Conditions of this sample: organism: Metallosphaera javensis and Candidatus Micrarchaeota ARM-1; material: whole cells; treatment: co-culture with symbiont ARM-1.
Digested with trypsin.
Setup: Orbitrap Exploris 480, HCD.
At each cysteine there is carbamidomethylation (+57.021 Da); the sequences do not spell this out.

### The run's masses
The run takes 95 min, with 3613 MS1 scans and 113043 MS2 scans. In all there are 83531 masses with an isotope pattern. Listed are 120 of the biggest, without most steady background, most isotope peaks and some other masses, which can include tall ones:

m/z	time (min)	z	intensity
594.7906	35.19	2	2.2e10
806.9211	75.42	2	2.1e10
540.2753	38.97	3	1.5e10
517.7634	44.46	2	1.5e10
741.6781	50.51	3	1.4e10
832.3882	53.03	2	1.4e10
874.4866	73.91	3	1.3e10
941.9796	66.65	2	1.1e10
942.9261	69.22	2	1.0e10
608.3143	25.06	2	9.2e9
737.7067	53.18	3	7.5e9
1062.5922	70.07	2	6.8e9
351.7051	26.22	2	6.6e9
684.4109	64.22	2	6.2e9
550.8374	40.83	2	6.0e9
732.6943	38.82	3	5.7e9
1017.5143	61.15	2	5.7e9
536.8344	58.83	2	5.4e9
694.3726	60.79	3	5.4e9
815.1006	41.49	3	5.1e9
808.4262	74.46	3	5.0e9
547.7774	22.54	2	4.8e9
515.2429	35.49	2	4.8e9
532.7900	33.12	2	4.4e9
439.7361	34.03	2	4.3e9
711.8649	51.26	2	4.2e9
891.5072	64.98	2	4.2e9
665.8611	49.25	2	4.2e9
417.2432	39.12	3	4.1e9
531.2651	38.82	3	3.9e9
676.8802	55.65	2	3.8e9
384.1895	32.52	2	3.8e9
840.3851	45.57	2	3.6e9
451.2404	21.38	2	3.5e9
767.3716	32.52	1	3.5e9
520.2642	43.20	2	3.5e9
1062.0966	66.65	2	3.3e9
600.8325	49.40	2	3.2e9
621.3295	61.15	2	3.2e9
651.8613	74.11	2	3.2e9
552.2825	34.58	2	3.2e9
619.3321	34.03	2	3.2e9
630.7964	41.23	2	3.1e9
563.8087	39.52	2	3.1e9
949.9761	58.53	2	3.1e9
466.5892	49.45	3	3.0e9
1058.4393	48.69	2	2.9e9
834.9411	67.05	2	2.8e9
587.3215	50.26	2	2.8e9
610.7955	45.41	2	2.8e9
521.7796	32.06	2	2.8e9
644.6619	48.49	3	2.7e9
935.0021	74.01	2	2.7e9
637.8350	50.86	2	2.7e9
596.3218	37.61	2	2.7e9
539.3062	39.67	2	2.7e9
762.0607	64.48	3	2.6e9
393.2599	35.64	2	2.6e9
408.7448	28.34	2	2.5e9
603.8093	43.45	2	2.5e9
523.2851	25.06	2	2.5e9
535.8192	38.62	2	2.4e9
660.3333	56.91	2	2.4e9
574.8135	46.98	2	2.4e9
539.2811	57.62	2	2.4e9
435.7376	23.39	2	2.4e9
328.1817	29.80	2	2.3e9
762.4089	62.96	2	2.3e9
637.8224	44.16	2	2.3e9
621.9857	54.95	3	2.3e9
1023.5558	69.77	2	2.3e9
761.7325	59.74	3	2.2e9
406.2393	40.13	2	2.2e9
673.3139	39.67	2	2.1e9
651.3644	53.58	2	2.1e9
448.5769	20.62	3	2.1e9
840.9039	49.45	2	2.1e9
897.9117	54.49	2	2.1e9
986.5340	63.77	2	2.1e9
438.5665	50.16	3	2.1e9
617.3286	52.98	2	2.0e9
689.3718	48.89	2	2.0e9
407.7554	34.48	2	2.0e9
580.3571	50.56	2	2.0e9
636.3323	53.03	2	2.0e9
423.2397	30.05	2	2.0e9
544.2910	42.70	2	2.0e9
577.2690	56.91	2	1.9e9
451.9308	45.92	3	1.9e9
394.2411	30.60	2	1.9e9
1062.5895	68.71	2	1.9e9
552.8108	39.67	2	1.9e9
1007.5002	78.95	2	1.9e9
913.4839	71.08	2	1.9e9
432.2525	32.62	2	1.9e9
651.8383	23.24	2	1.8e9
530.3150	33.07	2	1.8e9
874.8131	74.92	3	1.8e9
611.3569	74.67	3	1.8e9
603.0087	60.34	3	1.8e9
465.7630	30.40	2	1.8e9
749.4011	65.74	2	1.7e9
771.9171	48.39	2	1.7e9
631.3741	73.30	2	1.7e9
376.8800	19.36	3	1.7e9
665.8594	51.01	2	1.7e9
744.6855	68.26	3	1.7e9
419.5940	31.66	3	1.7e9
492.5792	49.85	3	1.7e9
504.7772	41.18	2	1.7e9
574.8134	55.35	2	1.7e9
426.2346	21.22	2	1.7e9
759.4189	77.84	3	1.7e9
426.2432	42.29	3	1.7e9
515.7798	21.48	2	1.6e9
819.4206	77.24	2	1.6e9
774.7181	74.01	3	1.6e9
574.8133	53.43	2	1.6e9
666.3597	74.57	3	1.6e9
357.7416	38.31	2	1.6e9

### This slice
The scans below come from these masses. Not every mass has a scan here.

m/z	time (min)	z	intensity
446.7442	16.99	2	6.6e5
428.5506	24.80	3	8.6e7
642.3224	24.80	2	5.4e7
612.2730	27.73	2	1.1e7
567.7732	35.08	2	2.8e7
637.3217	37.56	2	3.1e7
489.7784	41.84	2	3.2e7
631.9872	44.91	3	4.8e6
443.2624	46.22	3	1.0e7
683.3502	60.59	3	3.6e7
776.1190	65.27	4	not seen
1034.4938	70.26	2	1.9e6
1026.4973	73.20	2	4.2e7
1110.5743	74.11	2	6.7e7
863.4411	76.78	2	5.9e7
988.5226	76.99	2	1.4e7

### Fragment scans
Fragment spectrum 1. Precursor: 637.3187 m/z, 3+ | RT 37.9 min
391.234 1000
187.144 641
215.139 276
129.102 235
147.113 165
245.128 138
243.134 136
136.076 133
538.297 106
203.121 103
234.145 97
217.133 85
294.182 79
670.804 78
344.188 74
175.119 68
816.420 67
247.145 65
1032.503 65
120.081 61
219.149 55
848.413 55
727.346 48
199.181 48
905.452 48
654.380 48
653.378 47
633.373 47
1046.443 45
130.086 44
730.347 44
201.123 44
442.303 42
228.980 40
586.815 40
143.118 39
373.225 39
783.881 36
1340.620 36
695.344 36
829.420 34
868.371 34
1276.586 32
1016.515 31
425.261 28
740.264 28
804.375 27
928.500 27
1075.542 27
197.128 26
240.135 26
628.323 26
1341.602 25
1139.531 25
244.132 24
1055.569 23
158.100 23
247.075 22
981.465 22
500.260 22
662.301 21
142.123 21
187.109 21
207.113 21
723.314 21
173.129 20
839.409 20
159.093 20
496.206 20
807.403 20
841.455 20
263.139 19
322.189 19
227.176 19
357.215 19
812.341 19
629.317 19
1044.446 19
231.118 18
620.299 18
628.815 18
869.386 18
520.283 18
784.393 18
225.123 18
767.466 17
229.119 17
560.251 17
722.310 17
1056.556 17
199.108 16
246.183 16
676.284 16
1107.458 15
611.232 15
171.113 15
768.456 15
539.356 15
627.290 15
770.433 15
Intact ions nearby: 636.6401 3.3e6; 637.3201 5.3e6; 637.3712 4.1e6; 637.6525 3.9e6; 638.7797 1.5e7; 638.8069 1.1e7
Candidate: TIELISNGTIKEDM(ox)DSK
P(correct): 0.99
Marked peaks:
129.102	y1-18
130.086	y1-17
147.113	y1
187.144	a2
197.128	b2-18
215.139	b2
234.145	y2
344.188	b3
496.206	y4
611.232	y5
627.290	y11(2+)
662.301	y12-17(2+)
670.804	y12(2+)
695.344	y13-64(2+)
727.346	y13(2+)
740.264	y6
783.881	y14(2+)
804.375	y7-64
839.409	y15-18(2+)
848.413	y15(2+)
868.371	y7
981.465	y8
1139.531	y10
1340.620	y12

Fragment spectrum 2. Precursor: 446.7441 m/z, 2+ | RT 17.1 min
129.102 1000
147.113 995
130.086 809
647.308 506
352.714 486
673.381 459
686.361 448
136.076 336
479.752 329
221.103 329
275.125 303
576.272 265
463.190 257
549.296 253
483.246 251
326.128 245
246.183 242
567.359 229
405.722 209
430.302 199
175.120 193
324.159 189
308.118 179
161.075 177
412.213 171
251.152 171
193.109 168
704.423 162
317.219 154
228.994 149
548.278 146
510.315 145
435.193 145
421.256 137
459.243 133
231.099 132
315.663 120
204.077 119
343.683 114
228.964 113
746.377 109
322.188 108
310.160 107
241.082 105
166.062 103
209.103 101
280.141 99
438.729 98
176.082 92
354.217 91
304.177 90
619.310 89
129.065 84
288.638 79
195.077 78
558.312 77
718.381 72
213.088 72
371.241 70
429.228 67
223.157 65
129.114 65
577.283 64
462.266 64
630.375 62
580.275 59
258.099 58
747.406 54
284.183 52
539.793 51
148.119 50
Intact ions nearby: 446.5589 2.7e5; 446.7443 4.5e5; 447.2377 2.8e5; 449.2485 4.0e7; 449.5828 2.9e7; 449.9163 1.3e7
Candidate: GMHHLAVK
P(correct): 0.99
Marked peaks:
129.102	y1-18
130.086	y1-17
147.113	y1
161.075	a2
246.183	y2
284.183	y5(2+)
288.638	b5(2+)
308.118	b3-18
317.219	y3
322.188	internal HLA
324.159	b6(2+)
326.128	b3
352.714	y6(2+)
421.256	internal HLAV
430.302	y4
435.193	a4
459.243	internal HHLA
463.190	b4
548.278	a5
567.359	y5
576.272	b5
619.310	a6
647.308	b6
704.423	y6
718.381	a7
746.377	b7

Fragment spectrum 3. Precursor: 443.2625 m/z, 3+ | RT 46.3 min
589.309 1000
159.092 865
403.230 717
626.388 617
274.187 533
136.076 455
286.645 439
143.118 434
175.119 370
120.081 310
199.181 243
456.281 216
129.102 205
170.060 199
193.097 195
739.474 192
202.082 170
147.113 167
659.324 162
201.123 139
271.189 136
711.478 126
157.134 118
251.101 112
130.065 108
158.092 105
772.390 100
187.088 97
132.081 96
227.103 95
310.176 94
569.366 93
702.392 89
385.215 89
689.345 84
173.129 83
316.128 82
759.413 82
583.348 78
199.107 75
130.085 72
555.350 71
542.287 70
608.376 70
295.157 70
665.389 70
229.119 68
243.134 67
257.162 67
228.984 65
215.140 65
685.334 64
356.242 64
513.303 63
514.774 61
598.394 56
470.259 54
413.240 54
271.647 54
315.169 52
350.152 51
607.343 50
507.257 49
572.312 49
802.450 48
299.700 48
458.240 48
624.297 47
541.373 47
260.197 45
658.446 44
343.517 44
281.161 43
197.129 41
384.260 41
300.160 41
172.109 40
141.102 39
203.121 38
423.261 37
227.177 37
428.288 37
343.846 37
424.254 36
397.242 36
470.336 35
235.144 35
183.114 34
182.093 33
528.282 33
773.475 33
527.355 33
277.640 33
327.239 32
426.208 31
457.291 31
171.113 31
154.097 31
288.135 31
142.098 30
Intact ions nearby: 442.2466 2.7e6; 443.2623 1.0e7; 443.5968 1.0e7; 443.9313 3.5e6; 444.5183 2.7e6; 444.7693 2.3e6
Candidate: ALK(me)EIGLWEVR
P(correct): 0.80
Not ruled out: ALKE(me)IGLWEVR, 0.05
Marked peaks (best match):
143.118	internal IG-28
157.134	a2
158.092	y1-17
159.092	imm(W)
171.113	internal IG
175.119	y1
201.123	internal EV-28
215.140	internal EI-28
229.119	internal EV
243.134	internal EI
257.162	y2-17
274.187	y2
286.645	y4-17(2+)
288.135	internal WE-28
295.157	y4(2+)
316.128	internal WE
327.239	b3
403.230	y3
413.240	internal EIGL
428.288	a4
456.281	b4
528.282	internal LWEV
541.373	a5
569.366	b5
589.309	y4
598.394	a6
608.376	b6-18
626.388	b6
702.392	y5
711.478	a7
739.474	b7
759.413	y6

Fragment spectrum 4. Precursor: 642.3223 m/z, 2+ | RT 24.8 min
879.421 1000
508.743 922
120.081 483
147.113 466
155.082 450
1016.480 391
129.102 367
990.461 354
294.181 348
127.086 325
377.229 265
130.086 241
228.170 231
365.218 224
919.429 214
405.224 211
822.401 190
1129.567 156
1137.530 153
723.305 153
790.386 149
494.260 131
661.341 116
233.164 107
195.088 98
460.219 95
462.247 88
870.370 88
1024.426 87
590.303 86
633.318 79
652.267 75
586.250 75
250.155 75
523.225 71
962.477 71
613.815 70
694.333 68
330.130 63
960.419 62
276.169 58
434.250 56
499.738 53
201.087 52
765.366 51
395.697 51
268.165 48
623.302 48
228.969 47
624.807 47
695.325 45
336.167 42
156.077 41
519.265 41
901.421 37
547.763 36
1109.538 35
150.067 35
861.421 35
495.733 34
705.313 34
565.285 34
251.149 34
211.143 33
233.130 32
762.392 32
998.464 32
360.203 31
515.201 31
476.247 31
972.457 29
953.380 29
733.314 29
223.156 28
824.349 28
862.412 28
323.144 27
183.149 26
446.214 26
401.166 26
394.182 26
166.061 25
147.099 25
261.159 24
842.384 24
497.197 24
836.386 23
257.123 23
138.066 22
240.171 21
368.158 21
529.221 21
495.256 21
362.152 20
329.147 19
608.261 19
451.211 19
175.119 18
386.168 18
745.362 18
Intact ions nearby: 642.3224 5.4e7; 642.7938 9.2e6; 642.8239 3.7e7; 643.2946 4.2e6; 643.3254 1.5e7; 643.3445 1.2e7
Candidate: GPLHGGAAEEAFK
P(correct): 0.99
Marked peaks:
120.081	imm(F)
127.086	a2
129.102	y1-18
130.086	y1-17
147.113	y1
155.082	b2
183.149	internal PL-28
195.088	internal HG
201.087	internal AE
211.143	internal PL
223.156	internal LH-28
240.171	a3
250.155	b3-18
251.149	internal LH
257.123	internal GGAA
268.165	b3
276.169	y2-18
294.181	y2
323.144	internal HGGA
329.147	internal GAAE
330.130	internal AEE
365.218	y3
377.229	a4
395.697	b9(2+)
401.166	internal AAEE
405.224	b4
434.250	a5
451.211	b10-18(2+)
460.219	b10(2+)
462.247	b5
476.247	y4-18
494.260	y4
495.733	b11(2+)
499.738	y10-18(2+)
508.743	y10(2+)
519.265	b6
565.285	y11(2+)
590.303	b7
613.815	y12(2+)
623.302	y5
633.318	precursor-18(2+)
661.341	b8
694.333	y6
762.392	a9
790.386	b9
822.401	y8
879.421	y9
901.421	b10-18
919.429	b10
972.457	b11-18
990.461	b11
998.464	y10-18
1016.480	y10
1109.538	a12
1129.567	y11
1137.530	b12

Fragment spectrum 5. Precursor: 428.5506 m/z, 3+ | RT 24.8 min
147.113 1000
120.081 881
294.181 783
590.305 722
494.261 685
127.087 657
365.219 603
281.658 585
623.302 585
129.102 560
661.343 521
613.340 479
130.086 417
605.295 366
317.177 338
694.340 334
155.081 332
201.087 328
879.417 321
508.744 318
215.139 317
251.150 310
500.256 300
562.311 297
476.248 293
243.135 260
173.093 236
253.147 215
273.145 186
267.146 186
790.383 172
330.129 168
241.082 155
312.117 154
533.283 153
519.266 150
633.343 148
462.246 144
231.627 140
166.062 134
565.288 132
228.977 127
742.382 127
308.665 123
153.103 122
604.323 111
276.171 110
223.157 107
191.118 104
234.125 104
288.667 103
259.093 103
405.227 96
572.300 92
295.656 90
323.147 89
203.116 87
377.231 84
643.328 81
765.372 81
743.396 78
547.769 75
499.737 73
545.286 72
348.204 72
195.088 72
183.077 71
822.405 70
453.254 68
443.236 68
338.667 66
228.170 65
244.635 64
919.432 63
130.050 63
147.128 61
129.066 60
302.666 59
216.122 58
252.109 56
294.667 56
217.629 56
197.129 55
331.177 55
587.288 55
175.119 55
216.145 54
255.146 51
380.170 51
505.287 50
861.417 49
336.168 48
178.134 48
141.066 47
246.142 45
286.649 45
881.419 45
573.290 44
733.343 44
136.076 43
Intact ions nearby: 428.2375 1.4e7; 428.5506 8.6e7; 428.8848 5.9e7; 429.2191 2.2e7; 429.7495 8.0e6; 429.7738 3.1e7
The same neutral mass as scan 4, at another charge and at about the same time. The peaks in common include scan 4's y3, y4, y5, y6, y8, y9, y10(2+) and y11(2+).
Candidate: GPLHGGAAEEAFK
P(correct): 0.99
Marked peaks:
120.081	imm(F)
127.087	a2
129.066	internal GA
129.102	y1-18
130.086	y1-17
147.113	y1
155.081	b2
173.093	internal AE-28
183.077	internal AE-18
195.088	internal HG
201.087	internal AE
203.116	b4(2+)
223.157	internal LH-28
231.627	b5(2+)
241.082	internal EE-18
251.150	internal LH
252.109	internal HGG
259.093	internal EE
276.171	y2-18
286.649	b7-18(2+)
294.181	y2
295.656	b7(2+)
312.117	internal AEE-18
323.147	internal HGGA
330.129	internal AEE
331.177	b8(2+)
338.667	y6-18(2+)
348.204	internal PLH
365.219	y3
377.231	a4
405.227	b4
462.246	b5
476.248	y4-18
494.261	y4
499.737	y10-18(2+)
508.744	y10(2+)
519.266	b6
533.283	internal PLHGGA
562.311	a7
565.288	y11(2+)
572.300	b7-18
590.305	b7
605.295	y5-18
623.302	y5
633.343	a8
643.328	b8-18
661.343	b8
694.340	y6
765.372	y7
790.383	b9
822.405	y8
861.417	y9-18
879.417	y9
919.432	b10

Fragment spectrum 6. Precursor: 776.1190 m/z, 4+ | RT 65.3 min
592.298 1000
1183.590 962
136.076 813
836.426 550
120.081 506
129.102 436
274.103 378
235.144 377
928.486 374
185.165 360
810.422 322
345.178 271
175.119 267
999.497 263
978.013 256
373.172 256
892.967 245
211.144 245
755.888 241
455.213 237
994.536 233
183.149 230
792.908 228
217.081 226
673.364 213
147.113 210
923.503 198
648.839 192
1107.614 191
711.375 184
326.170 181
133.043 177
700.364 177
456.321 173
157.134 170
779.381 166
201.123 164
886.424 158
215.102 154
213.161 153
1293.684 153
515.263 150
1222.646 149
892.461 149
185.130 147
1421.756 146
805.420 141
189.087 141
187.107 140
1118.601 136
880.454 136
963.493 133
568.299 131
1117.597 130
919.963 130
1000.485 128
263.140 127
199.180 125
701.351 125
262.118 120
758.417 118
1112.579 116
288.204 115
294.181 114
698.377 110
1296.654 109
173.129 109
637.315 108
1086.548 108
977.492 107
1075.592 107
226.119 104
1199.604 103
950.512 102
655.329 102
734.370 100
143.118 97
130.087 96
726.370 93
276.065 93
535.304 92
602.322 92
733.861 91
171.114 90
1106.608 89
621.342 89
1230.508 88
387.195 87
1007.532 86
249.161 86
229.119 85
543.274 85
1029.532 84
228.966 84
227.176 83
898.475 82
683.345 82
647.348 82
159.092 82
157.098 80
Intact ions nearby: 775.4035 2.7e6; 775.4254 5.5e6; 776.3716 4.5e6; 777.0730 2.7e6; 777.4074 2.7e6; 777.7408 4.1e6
Candidate: VYPLDELSACDGGDVDVIPGHIEDTMKR
P(correct): 0.90
Marked peaks:
133.043	imm(C(cam))
136.076	imm(Y)
175.119	y1
235.144	a2
263.140	b2
326.170	internal PLD
455.213	internal PLDE
515.263	y8(2+)
535.304	y4
568.299	internal PLDEL
592.298	y10(2+)
648.839	y11(2+)
655.329	internal PLDELS
698.377	y12(2+)
755.888	y13(2+)
779.381	y6
805.420	y14(2+)
892.461	y7
919.963	y17(2+)
1029.532	y8
1086.548	y9
1183.590	y10
1296.654	y11

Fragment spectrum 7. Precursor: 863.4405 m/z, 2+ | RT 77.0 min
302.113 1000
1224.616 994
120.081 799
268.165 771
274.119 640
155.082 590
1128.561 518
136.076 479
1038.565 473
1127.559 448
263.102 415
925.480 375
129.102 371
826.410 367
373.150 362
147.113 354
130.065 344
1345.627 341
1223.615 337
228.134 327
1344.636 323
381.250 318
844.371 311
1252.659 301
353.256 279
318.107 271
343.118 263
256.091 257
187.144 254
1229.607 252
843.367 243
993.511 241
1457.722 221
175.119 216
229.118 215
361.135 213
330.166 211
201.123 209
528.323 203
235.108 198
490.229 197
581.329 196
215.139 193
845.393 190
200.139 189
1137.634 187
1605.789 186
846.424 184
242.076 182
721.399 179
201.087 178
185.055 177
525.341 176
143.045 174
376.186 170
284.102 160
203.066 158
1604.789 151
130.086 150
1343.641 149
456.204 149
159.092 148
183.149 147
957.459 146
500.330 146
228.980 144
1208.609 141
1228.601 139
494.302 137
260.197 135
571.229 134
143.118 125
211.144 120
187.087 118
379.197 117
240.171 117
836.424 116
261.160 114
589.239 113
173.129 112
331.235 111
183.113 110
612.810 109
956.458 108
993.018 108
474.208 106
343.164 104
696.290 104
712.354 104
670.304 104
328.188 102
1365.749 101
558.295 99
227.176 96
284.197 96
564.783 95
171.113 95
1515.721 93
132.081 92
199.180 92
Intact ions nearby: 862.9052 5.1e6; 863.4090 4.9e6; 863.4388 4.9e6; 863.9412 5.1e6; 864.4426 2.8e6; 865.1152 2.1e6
Candidate: DSGTLDVIVNMSYALK
P(correct): 0.99
Marked peaks:
129.102	y1-18
130.086	y1-17
136.076	imm(Y)
147.113	y1
185.055	b2-18
203.066	b2
242.076	b3-18
260.197	y2
328.188	internal LDV
330.166	internal TLD
331.235	y3
361.135	b4
456.204	b5-18
494.302	y4
581.329	y5
670.304	b7-18
826.410	y7
925.480	y8
1038.565	y9
1137.634	y10
1252.659	y11
1365.749	y12

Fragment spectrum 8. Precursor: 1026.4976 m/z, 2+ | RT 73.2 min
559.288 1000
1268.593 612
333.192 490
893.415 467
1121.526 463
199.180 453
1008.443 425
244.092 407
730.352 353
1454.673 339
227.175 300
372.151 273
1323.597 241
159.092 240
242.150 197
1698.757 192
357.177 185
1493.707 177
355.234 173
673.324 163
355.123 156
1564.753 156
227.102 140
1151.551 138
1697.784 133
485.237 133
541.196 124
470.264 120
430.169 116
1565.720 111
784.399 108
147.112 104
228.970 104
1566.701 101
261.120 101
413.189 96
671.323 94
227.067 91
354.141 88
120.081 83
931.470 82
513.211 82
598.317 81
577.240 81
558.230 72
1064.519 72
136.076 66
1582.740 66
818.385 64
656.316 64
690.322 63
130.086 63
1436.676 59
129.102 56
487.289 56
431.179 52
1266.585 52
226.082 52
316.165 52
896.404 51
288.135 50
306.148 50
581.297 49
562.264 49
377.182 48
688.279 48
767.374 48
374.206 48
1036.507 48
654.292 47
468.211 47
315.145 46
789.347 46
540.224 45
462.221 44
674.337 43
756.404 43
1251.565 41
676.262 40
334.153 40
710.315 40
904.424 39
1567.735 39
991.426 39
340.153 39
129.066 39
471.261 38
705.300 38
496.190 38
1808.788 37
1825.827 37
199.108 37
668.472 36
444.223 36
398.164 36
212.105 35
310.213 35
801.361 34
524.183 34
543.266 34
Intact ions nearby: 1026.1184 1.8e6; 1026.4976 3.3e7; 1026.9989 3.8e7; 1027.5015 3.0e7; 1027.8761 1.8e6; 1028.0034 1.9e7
Candidate: ILQDQWFLDYGNPEWK
P(correct): 0.99
Marked peaks:
120.081	imm(F)
129.102	y1-18
130.086	y1-17
136.076	imm(Y)
147.112	y1
159.092	imm(W)
199.108	internal PE-28
199.180	a2
212.105	internal NP
227.102	internal PE
227.175	b2
242.150	internal LQ
244.092	internal QD
315.145	internal QW
316.165	y2-17
333.192	y2
334.153	internal WF
355.234	b3
357.177	internal LQD
372.151	internal QDQ
398.164	internal GNPE
430.169	internal DQW
444.223	y3-18
470.264	b4
485.237	internal LQDQ
558.230	internal QDQW
559.288	y4
562.264	internal WFLD
577.240	internal DQWF
581.297	b5-17
598.317	b5
673.324	y5
730.352	y6
756.404	a6
767.374	b6-17
784.399	b6
893.415	y7
931.470	b7
1008.443	y8
1121.526	y9
1251.565	y10-17
1268.593	y10
1436.676	y11-18
1454.673	y11
1493.707	b12
1565.720	y12-17
1582.740	y12
1808.788	y14-17
1825.827	y14

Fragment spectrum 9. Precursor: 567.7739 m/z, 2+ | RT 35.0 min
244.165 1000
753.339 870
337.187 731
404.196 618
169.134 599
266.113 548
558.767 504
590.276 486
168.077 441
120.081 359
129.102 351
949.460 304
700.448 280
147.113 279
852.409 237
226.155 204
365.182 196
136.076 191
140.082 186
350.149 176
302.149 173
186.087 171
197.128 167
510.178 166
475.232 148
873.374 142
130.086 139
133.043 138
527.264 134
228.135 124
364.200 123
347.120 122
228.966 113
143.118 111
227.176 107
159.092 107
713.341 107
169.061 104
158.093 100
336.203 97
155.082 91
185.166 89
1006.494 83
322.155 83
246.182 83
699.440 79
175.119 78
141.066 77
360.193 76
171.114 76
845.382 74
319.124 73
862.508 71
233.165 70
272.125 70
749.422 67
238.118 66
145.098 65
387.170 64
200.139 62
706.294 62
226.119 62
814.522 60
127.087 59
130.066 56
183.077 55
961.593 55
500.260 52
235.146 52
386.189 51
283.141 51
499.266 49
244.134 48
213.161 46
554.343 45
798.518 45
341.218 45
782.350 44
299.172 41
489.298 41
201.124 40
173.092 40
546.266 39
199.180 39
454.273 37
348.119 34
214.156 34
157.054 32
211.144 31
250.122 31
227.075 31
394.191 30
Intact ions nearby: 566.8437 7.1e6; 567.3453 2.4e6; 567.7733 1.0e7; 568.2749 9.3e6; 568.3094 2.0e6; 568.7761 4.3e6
Candidate: QGPVYWCPK
P(correct): 0.99
Marked peaks:
127.087	internal GP-28
129.102	y1-18
130.086	y1-17
133.043	imm(C(cam))
136.076	imm(Y)
147.113	y1
155.082	internal GP
158.093	a2
159.092	imm(W)
168.077	b2-18
169.061	b2-17
169.134	internal PV-28
186.087	b2
197.128	internal PV
226.155	y2-18
244.165	y2
266.113	b3-17
283.141	b3
319.124	internal WC-28
322.155	internal YW-28
347.120	internal WC
350.149	internal YW
360.193	internal PVY
364.200	b4-18
365.182	b4-17
387.170	y3-17
404.196	y3
475.232	y7(2+)
510.178	internal YWC
527.264	b5-18
558.767	precursor-18(2+)
590.276	y4
713.341	b6-18
753.339	y5
852.409	y6
873.374	b7-18
949.460	y7

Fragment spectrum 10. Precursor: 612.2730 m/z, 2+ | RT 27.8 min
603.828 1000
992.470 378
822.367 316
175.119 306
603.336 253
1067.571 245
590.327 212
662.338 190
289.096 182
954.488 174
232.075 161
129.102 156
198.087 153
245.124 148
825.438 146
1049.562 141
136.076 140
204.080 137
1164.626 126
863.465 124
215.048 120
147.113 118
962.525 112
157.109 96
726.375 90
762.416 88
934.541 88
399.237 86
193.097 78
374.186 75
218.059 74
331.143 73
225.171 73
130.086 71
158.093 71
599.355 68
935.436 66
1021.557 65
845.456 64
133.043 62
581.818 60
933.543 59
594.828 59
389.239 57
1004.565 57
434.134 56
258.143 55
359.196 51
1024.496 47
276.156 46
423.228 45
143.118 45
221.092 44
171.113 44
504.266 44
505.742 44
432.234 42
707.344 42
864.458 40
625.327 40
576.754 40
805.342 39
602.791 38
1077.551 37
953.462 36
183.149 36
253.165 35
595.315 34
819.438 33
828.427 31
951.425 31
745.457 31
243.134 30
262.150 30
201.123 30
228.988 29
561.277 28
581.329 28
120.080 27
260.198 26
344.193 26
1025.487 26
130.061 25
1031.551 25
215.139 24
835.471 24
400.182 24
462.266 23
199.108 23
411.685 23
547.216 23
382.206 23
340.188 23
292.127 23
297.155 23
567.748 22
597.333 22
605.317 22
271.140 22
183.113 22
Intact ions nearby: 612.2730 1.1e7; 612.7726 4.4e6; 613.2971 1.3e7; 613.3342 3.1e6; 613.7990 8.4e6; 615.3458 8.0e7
Candidate: ACGLCGTDIEK
P(correct): 0.99
Marked peaks:
129.102	y1-18
130.086	y1-17
133.043	imm(C(cam))
147.113	y1
204.080	a2
232.075	b2
258.143	y2-18
276.156	y2
289.096	b3
331.143	internal CGL
389.239	y3
411.685	y7(2+)
434.134	internal CGTD
504.266	y4
567.748	y10-18(2+)
576.754	y10(2+)
605.317	y5
662.338	y6
805.342	y7-17
822.367	y7
992.470	y9

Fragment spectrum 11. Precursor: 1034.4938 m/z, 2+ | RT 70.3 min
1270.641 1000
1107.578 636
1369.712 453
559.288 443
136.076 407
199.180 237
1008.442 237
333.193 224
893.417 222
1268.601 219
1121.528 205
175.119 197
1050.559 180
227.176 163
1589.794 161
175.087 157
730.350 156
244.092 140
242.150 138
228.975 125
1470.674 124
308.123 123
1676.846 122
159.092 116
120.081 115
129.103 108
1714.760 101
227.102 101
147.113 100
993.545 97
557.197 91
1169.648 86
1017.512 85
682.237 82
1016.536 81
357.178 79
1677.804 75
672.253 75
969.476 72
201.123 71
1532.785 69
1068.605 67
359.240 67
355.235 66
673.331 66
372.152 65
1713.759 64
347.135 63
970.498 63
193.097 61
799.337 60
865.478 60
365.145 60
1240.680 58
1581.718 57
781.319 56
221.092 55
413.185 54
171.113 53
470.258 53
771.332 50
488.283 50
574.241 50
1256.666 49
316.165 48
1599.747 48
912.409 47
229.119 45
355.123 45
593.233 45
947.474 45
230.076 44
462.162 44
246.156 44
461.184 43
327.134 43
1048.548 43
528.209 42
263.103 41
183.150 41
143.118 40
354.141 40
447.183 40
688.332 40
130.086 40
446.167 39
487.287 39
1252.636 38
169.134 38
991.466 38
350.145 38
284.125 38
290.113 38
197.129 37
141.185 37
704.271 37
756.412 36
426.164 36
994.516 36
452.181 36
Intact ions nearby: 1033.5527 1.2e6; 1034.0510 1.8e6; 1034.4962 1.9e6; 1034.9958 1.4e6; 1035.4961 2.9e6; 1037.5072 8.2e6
Relative to scan 8, this peptide measures about 15.99 Da heavier. Recurring here: scan 8's y2, y4, y5, y6, y7, y8, y9 and y10. Moved by the same mass: that scan's y11 to 1470.674.
Candidate: ILQDQW(ox)FLDYGNPEWK
P(correct): 0.90
Marked peaks:
120.081	imm(F)
129.103	y1-18
130.086	y1-17
136.076	imm(Y)
147.113	y1
159.092	imm(W)
199.180	a2
227.176	b2
316.165	y2-17
333.193	y2
355.235	b3
357.178	internal LQD
372.152	internal QDQ
413.185	internal PEW
446.167	internal DQW(ox)
470.258	b4
559.288	y4
593.233	internal DQW(ox)F
673.331	y5
730.350	y6
893.417	y7
912.409	y14-18(2+)
1008.442	y8
1121.528	y9
1268.601	y10
1470.674	y11
1713.759	y13
1714.760	y13 13C

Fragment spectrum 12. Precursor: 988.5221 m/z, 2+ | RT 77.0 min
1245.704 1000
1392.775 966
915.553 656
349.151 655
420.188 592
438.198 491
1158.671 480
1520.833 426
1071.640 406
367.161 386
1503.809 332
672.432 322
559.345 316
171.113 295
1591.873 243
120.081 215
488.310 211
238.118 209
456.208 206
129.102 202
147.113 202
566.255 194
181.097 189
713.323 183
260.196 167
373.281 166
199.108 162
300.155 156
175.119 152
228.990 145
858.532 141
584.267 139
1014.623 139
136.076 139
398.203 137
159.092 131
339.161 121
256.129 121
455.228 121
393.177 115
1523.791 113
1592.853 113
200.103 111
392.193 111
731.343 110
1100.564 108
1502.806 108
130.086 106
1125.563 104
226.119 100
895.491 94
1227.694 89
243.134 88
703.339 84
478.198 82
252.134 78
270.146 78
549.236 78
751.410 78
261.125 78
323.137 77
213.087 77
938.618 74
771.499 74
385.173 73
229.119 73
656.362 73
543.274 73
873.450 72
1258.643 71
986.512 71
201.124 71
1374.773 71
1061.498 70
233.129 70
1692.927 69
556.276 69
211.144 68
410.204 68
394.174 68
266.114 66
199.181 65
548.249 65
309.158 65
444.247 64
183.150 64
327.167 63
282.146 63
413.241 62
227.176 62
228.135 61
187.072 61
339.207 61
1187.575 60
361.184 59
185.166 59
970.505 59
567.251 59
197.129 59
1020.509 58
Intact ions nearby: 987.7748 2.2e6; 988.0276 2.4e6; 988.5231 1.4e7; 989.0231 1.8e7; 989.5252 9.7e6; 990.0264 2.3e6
Candidate: EGPTAQFSSGVGSVIADLLK
P(correct): 0.99
Marked peaks:
120.081	imm(F)
129.102	y1-18
130.086	y1-17
147.113	y1
171.113	internal PT-28
181.097	internal PT-18
187.072	b2
199.108	internal PT
199.181	internal LL-28
200.103	internal AQ
201.124	internal DL-28
227.176	internal LL
229.119	internal DL
252.134	internal PTA-18
256.129	a3
260.196	y2
266.114	b3-18
270.146	internal PTA
300.155	internal IAD
327.167	internal GPTA
367.161	b4-18
373.281	y3
385.173	b4
398.203	internal PTAQ
413.241	internal IADL
438.198	b5-18
456.208	b5
488.310	y4
556.276	a6
559.345	y5
566.255	b6-18
584.267	b6
672.432	y6
703.339	a7
713.323	b7-18
731.343	b7
771.499	y7
858.532	y8
895.491	y18(2+)
915.553	y9
1014.623	y10
1061.498	b11
1071.640	y11
1158.671	y12
1227.694	y13-18
1245.704	y13
1374.773	y14-18
1392.775	y14
1503.809	y15-17
1520.833	y15
1591.873	y16
1692.927	y17

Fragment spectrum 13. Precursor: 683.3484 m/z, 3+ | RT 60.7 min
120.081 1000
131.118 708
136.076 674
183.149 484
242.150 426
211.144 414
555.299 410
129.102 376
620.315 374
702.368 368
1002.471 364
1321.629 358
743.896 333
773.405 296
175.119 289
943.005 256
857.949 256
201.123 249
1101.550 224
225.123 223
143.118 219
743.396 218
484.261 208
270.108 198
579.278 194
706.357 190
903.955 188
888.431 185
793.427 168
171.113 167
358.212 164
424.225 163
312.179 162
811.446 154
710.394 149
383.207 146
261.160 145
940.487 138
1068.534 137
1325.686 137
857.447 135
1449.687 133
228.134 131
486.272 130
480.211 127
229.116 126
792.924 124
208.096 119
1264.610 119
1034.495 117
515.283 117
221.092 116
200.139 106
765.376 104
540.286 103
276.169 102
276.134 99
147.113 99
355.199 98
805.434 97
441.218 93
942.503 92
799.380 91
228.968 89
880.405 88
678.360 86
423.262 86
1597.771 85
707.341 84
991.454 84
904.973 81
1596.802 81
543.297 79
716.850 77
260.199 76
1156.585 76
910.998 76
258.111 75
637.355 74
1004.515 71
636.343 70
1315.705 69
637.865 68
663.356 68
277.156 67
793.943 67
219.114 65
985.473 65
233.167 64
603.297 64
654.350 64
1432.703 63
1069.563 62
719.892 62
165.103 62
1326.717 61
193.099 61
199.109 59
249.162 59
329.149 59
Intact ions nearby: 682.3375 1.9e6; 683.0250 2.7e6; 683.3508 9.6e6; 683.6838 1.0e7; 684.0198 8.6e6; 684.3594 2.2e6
Candidate: LQPLFQGYVNDAFATAHR
P(correct): 0.99
Marked peaks:
120.081	imm(F)
136.076	imm(Y)
175.119	y1
225.123	b2-17
242.150	b2
312.179	y2
358.212	internal PLF
484.261	y4
486.272	internal QPLF
555.299	y5
702.368	y6
706.357	internal PLFQGY
710.394	b6-17
773.405	y7
888.431	y8
903.955	y16(2+)
1002.471	y9
1101.550	y10
1264.610	y11
1321.629	y12
1449.687	y13

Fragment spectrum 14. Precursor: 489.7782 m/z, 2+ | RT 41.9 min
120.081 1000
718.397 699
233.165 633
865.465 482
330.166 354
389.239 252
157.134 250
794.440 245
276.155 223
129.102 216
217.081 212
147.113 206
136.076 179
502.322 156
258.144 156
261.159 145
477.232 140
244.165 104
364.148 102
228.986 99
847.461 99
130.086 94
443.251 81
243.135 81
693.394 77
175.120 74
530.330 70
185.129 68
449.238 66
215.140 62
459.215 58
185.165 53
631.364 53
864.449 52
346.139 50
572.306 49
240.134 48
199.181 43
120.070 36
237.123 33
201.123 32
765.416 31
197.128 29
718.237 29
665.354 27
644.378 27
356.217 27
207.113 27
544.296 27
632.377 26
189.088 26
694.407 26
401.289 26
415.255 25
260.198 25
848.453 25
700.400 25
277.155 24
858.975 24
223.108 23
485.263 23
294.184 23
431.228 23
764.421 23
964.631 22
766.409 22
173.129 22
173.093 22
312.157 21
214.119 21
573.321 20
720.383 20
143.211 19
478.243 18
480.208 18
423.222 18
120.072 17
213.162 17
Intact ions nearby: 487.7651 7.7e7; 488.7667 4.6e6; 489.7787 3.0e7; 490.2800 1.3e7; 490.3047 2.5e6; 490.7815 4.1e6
Candidate: LSEFLIEK
P(correct): 0.99
Marked peaks:
120.081	imm(F)
129.102	y1-18
130.086	y1-17
147.113	y1
173.129	a2
189.088	internal SE-28
201.123	b2
215.140	internal IE-28
217.081	internal SE
233.165	internal FL-28
243.135	internal IE
258.144	y2-18
261.159	internal FL
276.155	y2
312.157	b3-18
330.166	b3
346.139	internal SEF-18
356.217	internal LIE
364.148	internal SEF
389.239	y3
449.238	a4
477.232	b4
502.322	y4
572.306	b5-18
847.461	y7-18
865.465	y7

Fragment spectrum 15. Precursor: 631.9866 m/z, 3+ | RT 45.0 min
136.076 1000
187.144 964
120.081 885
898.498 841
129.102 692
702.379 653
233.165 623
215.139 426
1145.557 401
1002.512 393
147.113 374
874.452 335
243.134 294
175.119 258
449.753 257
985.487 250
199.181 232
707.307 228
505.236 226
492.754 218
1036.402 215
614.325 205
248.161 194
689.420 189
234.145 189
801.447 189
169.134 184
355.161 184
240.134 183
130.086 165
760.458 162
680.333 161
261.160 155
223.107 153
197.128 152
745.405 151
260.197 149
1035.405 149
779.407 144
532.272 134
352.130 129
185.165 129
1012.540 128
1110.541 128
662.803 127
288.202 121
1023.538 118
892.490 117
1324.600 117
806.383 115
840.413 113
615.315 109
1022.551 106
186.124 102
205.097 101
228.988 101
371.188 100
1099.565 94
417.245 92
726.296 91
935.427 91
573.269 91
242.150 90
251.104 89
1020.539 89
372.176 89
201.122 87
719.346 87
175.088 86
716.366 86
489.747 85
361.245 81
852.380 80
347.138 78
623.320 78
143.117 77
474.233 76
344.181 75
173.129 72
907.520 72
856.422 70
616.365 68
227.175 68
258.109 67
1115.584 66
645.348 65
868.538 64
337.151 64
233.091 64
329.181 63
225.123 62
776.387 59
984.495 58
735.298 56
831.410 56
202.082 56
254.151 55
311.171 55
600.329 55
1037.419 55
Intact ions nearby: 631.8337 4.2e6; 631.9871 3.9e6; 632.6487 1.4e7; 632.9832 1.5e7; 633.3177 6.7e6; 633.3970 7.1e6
Relative to scan 1, this peptide measures about 16.00 Da lighter. The peaks in common include scan 1's b2, b3, y1 and y2. Moved by the same mass, divided by the ion's charge: scan 1's y7 to 852.380, y12 to 1324.600, y12(2+) to 662.803, y13(2+) to 719.346, y15(2+) to 840.413.
Candidate: TIELISNGTIKEDMDSK
P(correct): 0.99
Marked peaks:
129.102	y1-18
130.086	y1-17
147.113	y1
175.088	y3(2+)
187.144	a2
197.128	b2-18
215.139	b2
234.145	y2
344.181	b3
474.233	y8-18(2+)
662.803	y12(2+)
719.346	y13(2+)
831.410	y15-18(2+)
840.413	y15(2+)
852.380	y7
1324.600	y12

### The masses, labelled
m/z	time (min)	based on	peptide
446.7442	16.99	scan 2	GMHHLAVK
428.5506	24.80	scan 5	GPLHGGAAEEAFK
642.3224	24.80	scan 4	GPLHGGAAEEAFK
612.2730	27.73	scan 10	ACGLCGTDIEK
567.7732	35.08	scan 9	QGPVYWCPK
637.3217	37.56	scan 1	TIELISNGTIKEDM(ox)DSK
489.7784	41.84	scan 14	LSEFLIEK
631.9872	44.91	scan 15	TIELISNGTIKEDMDSK
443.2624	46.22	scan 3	ALK(me)EIGLWEVR (site uncertain)
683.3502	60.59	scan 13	LQPLFQGYVNDAFATAHR
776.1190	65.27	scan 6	VYPLDELSACDGGDVDVIPGHIEDTMKR
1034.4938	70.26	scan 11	ILQDQW(ox)FLDYGNPEWK
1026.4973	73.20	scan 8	ILQDQWFLDYGNPEWK
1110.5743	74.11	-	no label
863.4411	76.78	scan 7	DSGTLDVIVNMSYALK
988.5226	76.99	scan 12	EGPTAQFSSGVGSVIADLLK